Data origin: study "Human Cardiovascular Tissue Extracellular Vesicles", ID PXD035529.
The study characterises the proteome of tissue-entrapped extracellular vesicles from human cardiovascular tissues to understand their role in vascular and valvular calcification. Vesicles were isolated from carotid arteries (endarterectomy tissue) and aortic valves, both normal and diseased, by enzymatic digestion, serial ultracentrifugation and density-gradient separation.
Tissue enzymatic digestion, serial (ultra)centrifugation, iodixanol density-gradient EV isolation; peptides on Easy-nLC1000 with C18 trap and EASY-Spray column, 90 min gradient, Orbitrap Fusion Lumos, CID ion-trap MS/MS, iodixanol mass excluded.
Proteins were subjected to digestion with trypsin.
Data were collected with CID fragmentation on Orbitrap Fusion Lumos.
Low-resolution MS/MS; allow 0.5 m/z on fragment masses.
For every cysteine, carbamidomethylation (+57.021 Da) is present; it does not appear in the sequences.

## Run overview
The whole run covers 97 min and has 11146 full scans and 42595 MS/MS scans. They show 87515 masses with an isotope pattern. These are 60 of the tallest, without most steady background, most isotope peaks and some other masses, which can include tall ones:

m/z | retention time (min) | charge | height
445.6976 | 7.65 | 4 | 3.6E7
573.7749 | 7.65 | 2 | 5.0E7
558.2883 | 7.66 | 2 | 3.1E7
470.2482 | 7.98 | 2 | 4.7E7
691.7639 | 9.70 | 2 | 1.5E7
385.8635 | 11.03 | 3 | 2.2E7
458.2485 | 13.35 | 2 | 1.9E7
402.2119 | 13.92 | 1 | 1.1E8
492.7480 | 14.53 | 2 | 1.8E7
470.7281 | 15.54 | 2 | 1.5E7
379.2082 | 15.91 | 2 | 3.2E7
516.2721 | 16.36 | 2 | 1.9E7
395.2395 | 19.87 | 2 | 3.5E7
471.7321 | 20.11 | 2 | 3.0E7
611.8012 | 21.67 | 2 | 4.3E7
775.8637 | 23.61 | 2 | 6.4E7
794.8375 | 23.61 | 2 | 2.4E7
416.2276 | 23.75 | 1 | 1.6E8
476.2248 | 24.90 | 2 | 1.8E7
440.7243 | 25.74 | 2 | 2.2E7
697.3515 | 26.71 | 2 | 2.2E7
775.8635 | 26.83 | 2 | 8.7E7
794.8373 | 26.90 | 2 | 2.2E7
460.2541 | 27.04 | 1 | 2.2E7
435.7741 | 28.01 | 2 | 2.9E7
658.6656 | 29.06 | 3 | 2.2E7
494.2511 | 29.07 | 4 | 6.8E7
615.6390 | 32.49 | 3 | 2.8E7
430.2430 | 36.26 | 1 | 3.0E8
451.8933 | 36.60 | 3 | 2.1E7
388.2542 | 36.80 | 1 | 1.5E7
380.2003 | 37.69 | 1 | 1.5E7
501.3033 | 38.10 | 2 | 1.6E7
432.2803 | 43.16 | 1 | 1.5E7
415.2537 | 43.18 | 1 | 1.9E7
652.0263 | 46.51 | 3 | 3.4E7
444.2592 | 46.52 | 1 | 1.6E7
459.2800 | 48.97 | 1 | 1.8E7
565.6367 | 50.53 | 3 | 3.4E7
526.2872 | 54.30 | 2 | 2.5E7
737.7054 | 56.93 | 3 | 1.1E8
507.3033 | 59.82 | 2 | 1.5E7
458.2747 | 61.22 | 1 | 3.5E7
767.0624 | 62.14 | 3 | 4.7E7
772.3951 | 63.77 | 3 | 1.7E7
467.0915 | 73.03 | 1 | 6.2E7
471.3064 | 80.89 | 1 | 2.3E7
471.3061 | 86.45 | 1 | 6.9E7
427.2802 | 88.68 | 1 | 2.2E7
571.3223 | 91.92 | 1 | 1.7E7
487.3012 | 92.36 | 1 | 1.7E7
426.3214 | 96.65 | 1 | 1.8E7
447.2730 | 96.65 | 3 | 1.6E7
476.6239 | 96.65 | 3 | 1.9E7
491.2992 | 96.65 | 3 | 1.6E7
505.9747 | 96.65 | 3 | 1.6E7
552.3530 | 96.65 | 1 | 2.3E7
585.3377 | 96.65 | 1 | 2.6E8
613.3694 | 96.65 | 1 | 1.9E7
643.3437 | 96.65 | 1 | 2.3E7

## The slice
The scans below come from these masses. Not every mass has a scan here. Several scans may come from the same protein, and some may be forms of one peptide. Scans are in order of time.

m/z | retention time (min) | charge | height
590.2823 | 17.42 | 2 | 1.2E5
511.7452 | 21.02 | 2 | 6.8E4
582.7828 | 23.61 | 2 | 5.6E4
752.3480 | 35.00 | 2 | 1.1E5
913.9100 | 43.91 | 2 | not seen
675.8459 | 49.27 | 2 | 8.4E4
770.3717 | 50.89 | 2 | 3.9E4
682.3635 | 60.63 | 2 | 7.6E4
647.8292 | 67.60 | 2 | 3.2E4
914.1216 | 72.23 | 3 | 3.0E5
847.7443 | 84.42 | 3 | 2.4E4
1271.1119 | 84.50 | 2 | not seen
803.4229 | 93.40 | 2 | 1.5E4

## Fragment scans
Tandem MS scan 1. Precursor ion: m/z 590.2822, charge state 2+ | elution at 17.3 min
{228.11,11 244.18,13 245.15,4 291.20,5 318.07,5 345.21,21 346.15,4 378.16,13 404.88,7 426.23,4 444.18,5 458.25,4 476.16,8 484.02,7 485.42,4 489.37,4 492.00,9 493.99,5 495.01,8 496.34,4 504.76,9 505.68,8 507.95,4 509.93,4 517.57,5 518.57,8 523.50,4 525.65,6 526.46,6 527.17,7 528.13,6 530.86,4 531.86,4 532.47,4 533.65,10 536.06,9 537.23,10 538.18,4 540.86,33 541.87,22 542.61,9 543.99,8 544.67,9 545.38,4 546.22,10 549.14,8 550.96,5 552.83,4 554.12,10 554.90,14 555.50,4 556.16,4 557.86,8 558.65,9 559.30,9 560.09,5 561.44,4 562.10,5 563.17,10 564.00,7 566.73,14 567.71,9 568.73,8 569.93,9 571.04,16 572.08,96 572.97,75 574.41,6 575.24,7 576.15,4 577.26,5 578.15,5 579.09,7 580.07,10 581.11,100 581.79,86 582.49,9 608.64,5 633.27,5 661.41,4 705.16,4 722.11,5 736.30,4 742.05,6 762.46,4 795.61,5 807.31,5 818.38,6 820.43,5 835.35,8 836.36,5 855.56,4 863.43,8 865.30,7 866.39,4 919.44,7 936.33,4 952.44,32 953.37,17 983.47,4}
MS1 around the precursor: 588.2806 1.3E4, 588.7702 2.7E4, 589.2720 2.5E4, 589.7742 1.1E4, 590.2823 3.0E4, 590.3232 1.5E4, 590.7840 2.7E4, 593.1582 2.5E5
Peak assignments: 244.18 (y_2 +PK), 345.21 (y_3 +T), 458.25 (y_4 +I), 736.30 (y_6 +M[Dioxidation]D), 865.30 (y_7 +E), 952.44 (y_8 +S), 533.65 (y_9 2+ +N), 228.11 (b_2 +LN), 444.18 (b_4 +SE), 835.35 (b_7 +M[Dioxidation]DI), 936.33 (b_8 +T), 426.23 (b_4-H2O), 818.38 (b_7-NH3), 919.44 (b_8-NH3), 581.11 (prec-H2O 2+), 836.36 (b_7 isotope), 866.39 (y_7 isotope), 953.37 (y_8 isotope)
Ranked matches:
  LNSEM[Dioxidation]DITPK 90%

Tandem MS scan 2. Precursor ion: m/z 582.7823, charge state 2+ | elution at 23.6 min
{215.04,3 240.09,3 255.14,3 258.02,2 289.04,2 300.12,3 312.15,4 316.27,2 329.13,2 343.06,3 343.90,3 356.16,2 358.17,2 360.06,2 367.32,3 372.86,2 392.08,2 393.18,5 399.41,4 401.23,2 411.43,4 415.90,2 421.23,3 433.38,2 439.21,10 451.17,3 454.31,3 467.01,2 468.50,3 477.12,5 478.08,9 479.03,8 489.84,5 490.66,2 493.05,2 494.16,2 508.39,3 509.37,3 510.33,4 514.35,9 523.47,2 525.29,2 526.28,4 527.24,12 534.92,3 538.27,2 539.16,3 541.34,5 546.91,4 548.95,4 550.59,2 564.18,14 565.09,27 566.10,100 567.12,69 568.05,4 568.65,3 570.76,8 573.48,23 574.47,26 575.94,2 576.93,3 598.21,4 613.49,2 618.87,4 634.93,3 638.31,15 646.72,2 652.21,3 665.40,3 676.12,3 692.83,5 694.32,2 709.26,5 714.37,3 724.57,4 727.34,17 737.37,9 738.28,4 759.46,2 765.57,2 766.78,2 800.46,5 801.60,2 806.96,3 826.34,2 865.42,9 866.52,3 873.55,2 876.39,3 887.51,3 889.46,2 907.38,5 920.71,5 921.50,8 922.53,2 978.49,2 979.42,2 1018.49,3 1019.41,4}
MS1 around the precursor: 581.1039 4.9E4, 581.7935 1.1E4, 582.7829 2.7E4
Peak assignments: 439.21 (y_3 +EM[Dioxidation]K), 638.31 (y_5 +AQ), 737.37 (y_6 +V), 865.42 (y_7 +Q), 978.49 (y_8 +L), 300.12 (b_3 +DAL), 527.24 (b_5 +QV), 1018.49 (b_9), 421.23 (y_3-H2O), 738.28 (y_6 isotope), 866.52 (y_7 isotope)
Ranked matches:
  DALQVAQEM[Dioxidation]K 80%

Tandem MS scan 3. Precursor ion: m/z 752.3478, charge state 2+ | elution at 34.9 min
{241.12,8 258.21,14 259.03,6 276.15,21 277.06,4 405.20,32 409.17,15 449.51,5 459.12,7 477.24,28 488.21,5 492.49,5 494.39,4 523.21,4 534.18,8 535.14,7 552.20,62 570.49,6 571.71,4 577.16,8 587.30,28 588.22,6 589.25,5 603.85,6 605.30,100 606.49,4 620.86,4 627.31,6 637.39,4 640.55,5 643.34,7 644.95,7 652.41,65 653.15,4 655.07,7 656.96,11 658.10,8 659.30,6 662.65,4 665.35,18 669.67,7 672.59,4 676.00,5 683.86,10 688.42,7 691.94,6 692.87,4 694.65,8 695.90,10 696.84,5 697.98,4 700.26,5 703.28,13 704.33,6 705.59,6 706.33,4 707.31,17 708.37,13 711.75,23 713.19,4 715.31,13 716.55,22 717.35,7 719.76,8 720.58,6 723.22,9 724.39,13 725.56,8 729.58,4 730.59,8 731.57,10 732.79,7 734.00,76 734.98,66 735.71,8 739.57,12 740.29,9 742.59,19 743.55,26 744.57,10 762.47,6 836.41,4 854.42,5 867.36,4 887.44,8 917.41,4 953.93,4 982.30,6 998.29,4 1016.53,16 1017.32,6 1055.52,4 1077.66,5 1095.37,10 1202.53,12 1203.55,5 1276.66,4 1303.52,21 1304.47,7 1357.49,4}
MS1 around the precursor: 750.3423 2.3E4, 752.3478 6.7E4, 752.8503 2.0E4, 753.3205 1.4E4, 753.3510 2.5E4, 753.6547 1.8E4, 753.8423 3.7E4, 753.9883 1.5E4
Peak assignments: 409.17 (y_3 +YVK), 637.39 (y_5 +DI), 724.39 (y_6 +S), 887.44 (y_7 +M[Dioxidation]), 1016.53 (y_8 +E), 1202.53 (y_10 +GE), 1303.52 (y_11 +T), 652.41 (y_11 2+), 488.21 (b_5), 867.36 (b_8 +EM[Dioxidation]S), 982.30 (b_9 +D), 1095.37 (b_10 +I), 1357.49 (b_12 +YV), 706.33 (y_6-H2O), 707.31 (y_6-NH3), 743.55 (prec-H2O 2+), 1203.55 (y_10 isotope), 1304.47 (y_11 isotope)
Ranked matches:
  SITGEEM[Dioxidation]SDIYVK 90%

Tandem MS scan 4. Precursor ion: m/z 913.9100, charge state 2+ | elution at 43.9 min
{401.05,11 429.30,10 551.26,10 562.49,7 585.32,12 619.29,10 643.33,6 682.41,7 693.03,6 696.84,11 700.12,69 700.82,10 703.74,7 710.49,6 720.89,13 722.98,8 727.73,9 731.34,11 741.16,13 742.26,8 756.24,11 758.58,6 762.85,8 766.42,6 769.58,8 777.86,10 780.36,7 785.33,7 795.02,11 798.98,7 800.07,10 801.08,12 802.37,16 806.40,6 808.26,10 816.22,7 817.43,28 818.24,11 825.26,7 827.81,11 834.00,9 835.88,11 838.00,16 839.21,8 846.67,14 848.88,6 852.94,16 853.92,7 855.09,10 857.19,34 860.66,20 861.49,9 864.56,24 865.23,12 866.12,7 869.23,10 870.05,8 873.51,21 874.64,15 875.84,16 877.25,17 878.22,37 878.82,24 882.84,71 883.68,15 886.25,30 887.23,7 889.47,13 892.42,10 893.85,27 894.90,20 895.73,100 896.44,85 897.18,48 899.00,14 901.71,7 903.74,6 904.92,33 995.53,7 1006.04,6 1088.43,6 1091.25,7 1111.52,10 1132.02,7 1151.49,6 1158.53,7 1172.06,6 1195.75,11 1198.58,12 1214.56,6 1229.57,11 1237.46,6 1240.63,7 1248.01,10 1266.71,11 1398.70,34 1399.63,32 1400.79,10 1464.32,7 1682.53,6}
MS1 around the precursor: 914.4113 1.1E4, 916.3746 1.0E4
Peak assignments: 562.49 (y_5), 780.36 (y_7 +AF), 895.73 (y_8 +D), 1398.70 (y_12), 700.12 (y_12 2+), 878.22 (y_15 2+ +EDI), 429.30 (b_4), 817.43 (b_7 +PQM[Dioxidation]), 904.92 (prec-H2O 2+), 818.24 (b_7 isotope), 1399.63 (y_12 isotope)
Ranked matches:
  AEDIPQM[Dioxidation]DDAFSQTVK 40%

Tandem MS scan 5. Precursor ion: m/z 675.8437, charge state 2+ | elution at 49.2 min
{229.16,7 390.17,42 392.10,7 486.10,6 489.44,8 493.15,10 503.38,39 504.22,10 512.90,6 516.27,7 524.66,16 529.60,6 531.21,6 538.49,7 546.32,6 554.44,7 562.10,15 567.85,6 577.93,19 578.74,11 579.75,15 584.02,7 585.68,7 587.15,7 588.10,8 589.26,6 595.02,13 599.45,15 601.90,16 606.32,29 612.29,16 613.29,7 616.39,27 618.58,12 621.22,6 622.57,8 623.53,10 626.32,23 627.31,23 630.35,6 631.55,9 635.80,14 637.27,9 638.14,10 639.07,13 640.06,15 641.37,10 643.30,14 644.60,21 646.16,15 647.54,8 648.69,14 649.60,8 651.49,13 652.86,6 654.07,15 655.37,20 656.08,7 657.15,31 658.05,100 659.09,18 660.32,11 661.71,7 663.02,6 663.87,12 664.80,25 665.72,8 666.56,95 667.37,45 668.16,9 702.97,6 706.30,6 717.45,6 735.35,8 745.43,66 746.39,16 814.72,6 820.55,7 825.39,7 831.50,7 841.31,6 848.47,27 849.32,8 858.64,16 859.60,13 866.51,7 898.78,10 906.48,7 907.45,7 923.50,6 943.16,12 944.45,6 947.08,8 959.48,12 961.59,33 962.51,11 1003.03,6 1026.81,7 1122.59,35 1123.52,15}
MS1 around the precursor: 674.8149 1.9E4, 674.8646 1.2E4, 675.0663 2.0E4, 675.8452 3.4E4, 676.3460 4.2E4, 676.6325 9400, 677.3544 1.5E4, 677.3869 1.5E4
Peak assignments: 390.17 (y_3 +NEK), 503.38 (y_4 +L), 616.39 (y_5 +I), 745.43 (y_6 +E), 858.64 (y_7 +L), 959.48 (y_8 +T), 1122.59 (y_9 +M[Dioxidation]), 626.32 (y_10 2+ +E), 229.16 (b_2 +VE), 392.10 (b_3 +M[Dioxidation]), 493.15 (b_4 +T), 606.32 (b_5 +L), 735.35 (b_6 +E), 848.47 (b_7 +I), 961.59 (b_8 +L), 666.56 (prec-H2O 2+), 504.22 (y_4 isotope), 746.39 (y_6 isotope), 849.32 (b_7 isotope), 962.51 (b_8 isotope), 1123.52 (y_9 isotope)
Ranked matches:
  VEM[Dioxidation]TLEILNEK 90%

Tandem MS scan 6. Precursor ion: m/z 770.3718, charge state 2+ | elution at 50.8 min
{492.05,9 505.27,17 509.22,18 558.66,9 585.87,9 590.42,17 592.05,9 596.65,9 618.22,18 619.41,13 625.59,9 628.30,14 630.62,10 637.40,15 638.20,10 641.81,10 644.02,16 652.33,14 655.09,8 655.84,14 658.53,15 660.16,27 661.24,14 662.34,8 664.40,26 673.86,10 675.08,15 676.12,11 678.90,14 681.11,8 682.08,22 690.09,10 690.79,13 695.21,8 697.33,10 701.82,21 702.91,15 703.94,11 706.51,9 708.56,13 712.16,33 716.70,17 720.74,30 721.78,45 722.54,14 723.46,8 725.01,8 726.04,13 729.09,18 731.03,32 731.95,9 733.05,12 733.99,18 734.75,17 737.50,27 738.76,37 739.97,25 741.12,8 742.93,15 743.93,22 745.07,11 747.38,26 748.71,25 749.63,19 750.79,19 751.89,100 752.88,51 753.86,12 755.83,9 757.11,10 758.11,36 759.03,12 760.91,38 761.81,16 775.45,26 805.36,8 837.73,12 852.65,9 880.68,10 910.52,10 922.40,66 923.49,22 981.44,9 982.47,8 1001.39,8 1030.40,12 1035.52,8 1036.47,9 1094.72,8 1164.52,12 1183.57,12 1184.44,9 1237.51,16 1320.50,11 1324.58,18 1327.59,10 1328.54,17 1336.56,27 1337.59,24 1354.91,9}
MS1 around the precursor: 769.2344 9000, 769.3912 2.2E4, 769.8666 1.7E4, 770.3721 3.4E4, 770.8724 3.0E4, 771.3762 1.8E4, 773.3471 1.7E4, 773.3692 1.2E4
Peak assignments: 660.16 (y_6), 775.45 (y_7 +D), 922.40 (y_8 +F), 1035.52 (y_9 +L), 1164.52 (y_10 +E), 1327.59 (y_11 +M[Dioxidation]), 505.27 (b_4), 618.22 (b_5 +L), 1237.51 (b_10), 1336.56 (b_11 +V), 747.38 (b_6-H2O), 760.91 (prec-H2O 2+), 661.24 (y_6 isotope), 923.49 (y_8 isotope), 1337.59 (b_11 isotope)
Ranked matches:
  VIM[Dioxidation]ELFDNDQVGK 90%

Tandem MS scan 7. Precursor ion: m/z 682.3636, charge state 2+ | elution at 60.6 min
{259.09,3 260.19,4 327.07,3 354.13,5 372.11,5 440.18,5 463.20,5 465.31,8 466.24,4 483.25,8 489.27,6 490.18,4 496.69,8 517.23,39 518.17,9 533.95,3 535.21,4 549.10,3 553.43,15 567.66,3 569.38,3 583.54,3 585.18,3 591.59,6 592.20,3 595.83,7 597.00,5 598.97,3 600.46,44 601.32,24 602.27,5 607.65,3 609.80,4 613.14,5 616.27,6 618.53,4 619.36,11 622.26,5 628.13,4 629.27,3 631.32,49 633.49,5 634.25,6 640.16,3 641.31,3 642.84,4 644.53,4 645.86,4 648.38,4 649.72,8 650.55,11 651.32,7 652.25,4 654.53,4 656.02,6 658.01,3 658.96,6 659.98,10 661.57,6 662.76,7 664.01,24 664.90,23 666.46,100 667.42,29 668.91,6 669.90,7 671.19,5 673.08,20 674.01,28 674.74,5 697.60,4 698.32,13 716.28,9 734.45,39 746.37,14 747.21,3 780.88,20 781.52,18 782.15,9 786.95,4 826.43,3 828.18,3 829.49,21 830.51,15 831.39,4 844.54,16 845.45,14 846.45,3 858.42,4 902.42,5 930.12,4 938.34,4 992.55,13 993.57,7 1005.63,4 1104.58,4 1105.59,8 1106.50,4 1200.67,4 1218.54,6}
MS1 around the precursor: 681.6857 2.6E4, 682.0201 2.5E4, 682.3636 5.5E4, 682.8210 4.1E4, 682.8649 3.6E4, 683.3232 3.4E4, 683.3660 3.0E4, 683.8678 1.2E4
Peak assignments: 260.19 (y_2 +IK), 569.38 (y_5 +PLV), 666.46 (y_6 +P), 829.49 (y_7 +M[Dioxidation]), 992.55 (y_8 +Y), 1105.59 (y_9 +L), 553.43 (y_9 2+), 259.09 (b_2 +EE), 372.11 (b_3 +L), 535.21 (b_4 +Y), 698.32 (b_5 +M[Dioxidation]), 1104.58 (b_9), 354.13 (b_3-H2O), 517.23 (b_4-H2O), 518.17 (b_4-H2O isotope), 667.42 (y_6 isotope), 993.57 (y_8 isotope), 1106.50 (y_9 isotope)
Ranked matches:
  EELYM[Dioxidation]PPLVIK 80%

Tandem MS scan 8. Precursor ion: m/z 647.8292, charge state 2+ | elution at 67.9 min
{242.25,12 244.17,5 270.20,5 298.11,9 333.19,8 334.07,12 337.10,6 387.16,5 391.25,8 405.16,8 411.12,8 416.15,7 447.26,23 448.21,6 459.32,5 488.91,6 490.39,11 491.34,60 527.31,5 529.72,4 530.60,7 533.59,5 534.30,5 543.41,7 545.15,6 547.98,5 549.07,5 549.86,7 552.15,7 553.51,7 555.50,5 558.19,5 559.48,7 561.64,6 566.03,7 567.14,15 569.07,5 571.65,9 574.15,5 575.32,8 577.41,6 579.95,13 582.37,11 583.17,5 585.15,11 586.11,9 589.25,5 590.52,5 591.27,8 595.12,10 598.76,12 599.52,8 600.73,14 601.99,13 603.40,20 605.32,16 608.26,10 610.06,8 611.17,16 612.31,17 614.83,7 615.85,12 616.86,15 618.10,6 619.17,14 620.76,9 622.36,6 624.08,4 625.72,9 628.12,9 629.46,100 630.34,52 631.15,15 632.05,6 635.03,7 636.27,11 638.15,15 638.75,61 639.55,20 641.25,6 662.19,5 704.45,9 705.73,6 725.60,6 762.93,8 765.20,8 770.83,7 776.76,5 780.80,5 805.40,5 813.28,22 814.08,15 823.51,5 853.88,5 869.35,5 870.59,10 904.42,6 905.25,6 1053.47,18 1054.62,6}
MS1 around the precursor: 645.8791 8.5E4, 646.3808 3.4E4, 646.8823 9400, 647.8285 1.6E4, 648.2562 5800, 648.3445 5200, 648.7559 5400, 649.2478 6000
Peak assignments: 244.17 (y_2 +PK), 391.25 (y_3 +F), 490.39 (y_4 +V), 605.32 (y_5 +D), 704.45 (y_6 +V), 1053.47 (y_8 +M[Dioxidation]W), 242.25 (b_2 +LQ), 405.16 (b_3 +M[Dioxidation]), 591.27 (b_4 +W), 805.40 (b_6 +VD), 904.42 (b_7 +V), 387.16 (b_3-H2O), 574.15 (b_4-NH3), 638.75 (prec-H2O 2+), 1054.62 (y_8 isotope)
Ranked matches:
  LQM[Dioxidation]WVDVFPK 35%

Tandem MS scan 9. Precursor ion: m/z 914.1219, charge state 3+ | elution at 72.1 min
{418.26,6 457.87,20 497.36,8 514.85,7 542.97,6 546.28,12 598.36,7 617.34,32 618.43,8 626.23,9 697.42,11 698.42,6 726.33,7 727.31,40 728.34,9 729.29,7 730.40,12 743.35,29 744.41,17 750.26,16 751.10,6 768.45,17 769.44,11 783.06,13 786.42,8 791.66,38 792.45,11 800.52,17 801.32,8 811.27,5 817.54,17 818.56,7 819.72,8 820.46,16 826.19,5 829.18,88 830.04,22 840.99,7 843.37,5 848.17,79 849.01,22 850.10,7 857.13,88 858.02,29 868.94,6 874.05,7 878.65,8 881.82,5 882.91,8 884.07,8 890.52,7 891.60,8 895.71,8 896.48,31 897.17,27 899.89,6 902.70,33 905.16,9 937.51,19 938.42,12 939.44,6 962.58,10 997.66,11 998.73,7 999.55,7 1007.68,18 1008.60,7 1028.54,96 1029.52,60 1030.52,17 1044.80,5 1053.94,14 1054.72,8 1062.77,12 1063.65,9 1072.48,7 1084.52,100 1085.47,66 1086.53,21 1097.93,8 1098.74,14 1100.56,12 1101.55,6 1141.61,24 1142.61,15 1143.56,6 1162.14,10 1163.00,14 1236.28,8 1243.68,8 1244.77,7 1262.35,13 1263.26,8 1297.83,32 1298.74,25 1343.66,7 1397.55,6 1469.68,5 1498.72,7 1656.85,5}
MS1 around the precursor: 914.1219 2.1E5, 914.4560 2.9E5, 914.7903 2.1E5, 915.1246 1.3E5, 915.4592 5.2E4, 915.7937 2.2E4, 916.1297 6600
Peak assignments: 418.26 (y_4), 546.28 (y_5 +Q), 617.34 (y_6 +A), 730.40 (y_7 +L), 817.54 (y_8 +S), 457.87 (y_9 2+ +P), 1028.54 (y_10 +N), 514.85 (y_10 2+), 1141.61 (y_11 +L), 1343.66 (y_13 +TT), 1656.85 (y_16 +PSE), 829.18 (y_16 2+), 902.70 (y_17 2+ +F), 1007.68 (y_19 2+ +PL), 598.36 (b_5), 727.31 (b_6 +E), 937.51 (b_8 +PL), 1084.52 (b_9 +F), 1397.55 (b_12 +PSE), 1498.72 (b_13 +T), 750.26 (b_13 2+), 800.52 (b_14 2+ +T), 857.13 (b_15 2+ +L), 962.58 (b_17 2+ +NP), 1062.77 (b_19 2+ +SL), 1097.93 (b_20 2+ +A), 1162.14 (b_21 2+ +Q), 1262.35 (b_23 2+ +EA), 1297.83 (b_24 2+ +A), 896.48 (y_9-H2O), 791.66 (b_14-H2O 2+), 848.17 (b_15-H2O 2+), 905.16 (b_16-H2O 2+), 618.43 (y_6 isotope), 728.34 (b_6 isotope), 818.56 (y_8 isotope), 938.42 (b_8 isotope), 1029.52 (y_10 isotope), 1085.47 (b_9 isotope), 1142.61 (y_11 isotope)
Ranked matches:
  HDPTFEPLFPSETTLNPSLAQEAAK 99%

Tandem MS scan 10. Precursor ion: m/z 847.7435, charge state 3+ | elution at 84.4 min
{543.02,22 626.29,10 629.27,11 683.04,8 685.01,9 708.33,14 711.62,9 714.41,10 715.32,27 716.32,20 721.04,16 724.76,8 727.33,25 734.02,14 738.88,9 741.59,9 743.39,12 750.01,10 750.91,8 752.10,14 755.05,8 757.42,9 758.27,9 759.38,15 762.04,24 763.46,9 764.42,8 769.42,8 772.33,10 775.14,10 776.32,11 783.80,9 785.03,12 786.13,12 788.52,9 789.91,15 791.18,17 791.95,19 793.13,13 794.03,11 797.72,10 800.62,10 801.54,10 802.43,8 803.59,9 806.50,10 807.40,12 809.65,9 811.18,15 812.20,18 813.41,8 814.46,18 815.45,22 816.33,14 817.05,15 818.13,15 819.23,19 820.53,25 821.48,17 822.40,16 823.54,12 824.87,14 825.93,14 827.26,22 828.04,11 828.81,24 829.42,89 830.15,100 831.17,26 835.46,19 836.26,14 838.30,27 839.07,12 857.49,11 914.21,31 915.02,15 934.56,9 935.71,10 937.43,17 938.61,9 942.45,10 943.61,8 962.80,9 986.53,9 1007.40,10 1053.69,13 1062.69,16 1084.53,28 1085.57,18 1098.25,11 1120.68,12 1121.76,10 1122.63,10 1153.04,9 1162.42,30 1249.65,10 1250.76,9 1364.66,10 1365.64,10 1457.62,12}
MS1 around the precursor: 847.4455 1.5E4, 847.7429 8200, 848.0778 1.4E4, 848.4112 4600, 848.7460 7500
Against scan 9, the neutral mass is about 199.14 Da lighter. The peaks in common include scan 9's b_6, b_8, b_9, b_13 2+, b_14 2+, b_19 2+ and b_20 2+. Shifted by that mass: scan 9's y_10 to 829.42 (y_8 here), y_11 to 942.45 (y_9 here).
Peak assignments: 715.32 (y_7), 829.42 (y_8 +N), 942.45 (y_9 +L), 727.33 (b_6), 937.43 (b_8 +PL), 1084.53 (b_9 +F), 750.01 (b_13 2+), 800.62 (b_14 2+ +T), 914.21 (b_16 2+ +LN), 1062.69 (b_19 2+ +PSL), 1098.25 (b_20 2+ +A), 938.61 (b_8 isotope), 1085.57 (b_9 isotope)
Ranked matches:
  HDPTFEPLFPSETTLNPSLAQEA 99%

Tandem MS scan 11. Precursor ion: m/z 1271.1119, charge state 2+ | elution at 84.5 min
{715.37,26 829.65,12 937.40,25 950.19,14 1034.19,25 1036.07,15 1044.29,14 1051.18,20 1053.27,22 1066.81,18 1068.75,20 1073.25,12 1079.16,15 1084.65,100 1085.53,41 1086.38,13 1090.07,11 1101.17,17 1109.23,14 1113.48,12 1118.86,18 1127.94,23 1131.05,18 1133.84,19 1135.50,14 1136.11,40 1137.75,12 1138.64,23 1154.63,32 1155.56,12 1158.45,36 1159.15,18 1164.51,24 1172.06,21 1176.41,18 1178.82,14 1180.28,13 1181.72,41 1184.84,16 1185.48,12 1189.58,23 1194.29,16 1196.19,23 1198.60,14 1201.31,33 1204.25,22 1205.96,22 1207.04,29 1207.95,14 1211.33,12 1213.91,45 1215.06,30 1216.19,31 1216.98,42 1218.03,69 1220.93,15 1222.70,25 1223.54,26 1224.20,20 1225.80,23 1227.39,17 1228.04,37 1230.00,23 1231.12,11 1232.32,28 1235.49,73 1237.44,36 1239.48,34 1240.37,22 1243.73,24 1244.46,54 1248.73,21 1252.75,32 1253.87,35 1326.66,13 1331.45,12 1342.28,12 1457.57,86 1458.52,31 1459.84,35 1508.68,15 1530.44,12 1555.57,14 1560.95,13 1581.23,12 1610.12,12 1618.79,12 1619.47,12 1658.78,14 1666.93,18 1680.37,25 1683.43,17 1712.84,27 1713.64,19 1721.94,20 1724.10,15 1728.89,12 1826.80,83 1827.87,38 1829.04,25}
Peak assignments: 715.37 (y_7), 1457.57 (y_14), 937.40 (b_8), 1084.65 (b_9 +F), 1181.72 (b_10 +P), 1712.84 (b_15), 1826.80 (b_16 +N), 1085.53 (b_9 isotope), 1458.52 (y_14 isotope), 1827.87 (b_16 isotope)
Ranked matches:
  HDPTFEPLFPSETTLNPSLAQEA 40%

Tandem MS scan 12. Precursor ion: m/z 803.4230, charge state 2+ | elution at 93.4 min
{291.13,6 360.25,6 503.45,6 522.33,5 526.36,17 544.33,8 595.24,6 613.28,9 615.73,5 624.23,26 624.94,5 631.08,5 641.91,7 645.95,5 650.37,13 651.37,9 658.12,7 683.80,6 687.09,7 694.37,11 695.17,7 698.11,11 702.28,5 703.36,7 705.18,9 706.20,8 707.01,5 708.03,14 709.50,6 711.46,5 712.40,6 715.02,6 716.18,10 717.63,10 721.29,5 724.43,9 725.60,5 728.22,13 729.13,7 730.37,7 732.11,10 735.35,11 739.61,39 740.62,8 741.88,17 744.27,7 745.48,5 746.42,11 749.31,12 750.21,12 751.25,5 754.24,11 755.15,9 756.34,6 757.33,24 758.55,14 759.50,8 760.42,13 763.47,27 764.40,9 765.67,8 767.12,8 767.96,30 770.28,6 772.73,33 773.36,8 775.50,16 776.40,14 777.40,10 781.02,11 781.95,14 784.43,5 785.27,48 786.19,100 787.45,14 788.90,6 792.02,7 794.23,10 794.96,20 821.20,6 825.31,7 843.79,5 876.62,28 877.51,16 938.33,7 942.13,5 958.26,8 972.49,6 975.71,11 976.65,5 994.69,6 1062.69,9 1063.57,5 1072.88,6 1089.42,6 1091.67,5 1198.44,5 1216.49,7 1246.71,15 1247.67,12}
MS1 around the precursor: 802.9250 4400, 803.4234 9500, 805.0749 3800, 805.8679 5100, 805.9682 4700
Peak assignments: 291.13 (y_3 +GSK), 503.45 (y_5 +LV), 650.37 (y_6 +F), 763.47 (y_7 +L), 876.62 (y_8 +L), 975.71 (y_9 +V), 1062.69 (y_10 +S), 1246.71 (y_12 +PS), 360.25 (b_3 +EN[Deamidated]D), 544.33 (b_5 +PS), 631.08 (b_6 +S), 1216.49 (b_11), 746.42 (y_7-NH3), 613.28 (b_6-H2O), 712.40 (b_7-H2O), 825.31 (b_8-H2O), 794.23 (prec-H2O 2+), 764.40 (y_7 isotope), 877.51 (y_8 isotope), 976.65 (y_9 isotope), 1063.57 (y_10 isotope), 1247.67 (y_12 isotope)
Ranked matches:
  EN[Deamidated]DPSSVLLFLVGSK 90%

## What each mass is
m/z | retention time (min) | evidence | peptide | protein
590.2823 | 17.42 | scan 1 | LNSEM[Dioxidation]DITPK | MYOF
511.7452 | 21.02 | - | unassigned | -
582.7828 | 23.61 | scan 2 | DALQVAQEM[Dioxidation]K (uncertain) | RAB34, if the peptide is right
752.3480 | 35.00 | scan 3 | SITGEEM[Dioxidation]SDIYVK | MYOF
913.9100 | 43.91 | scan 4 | AEDIPQM[Dioxidation]DDAFSQTVK (only a guess) | MYOF, if the peptide is right
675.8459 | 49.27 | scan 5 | VEM[Dioxidation]TLEILNEK | MYOF
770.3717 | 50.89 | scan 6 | VIM[Dioxidation]ELFDNDQVGK | MYOF
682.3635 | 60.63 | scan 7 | EELYM[Dioxidation]PPLVIK (uncertain) | MYOF, if the peptide is right
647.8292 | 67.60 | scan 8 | LQM[Dioxidation]WVDVFPK (only a guess) | MYOF, if the peptide is right
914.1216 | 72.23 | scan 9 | HDPTFEPLFPSETTLNPSLAQEAAK | SUSD2
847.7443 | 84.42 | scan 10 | HDPTFEPLFPSETTLNPSLAQEA | SUSD2
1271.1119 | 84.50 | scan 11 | HDPTFEPLFPSETTLNPSLAQEA (only a guess) | SUSD2, if the peptide is right
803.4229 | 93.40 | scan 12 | EN[Deamidated]DPSSVLLFLVGSK | RAB34

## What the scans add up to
- Scans 1, 3, 5 and 6: 4 peptides of Myoferlin (MYOF, Q9NZM1). These scans cover residues 1211-1223, 1238-1247, 1806-1818 and 1966-1976 of its 2061 residues. Scans 4, 7 and 8 may belong here too.
- Scans 9 and 10: 2 peptides of Sushi domain-containing protein 2 (SUSD2, Q9UGT4). These scans cover residues 657-681 of its 822 residues. Scan 11 may belong here too.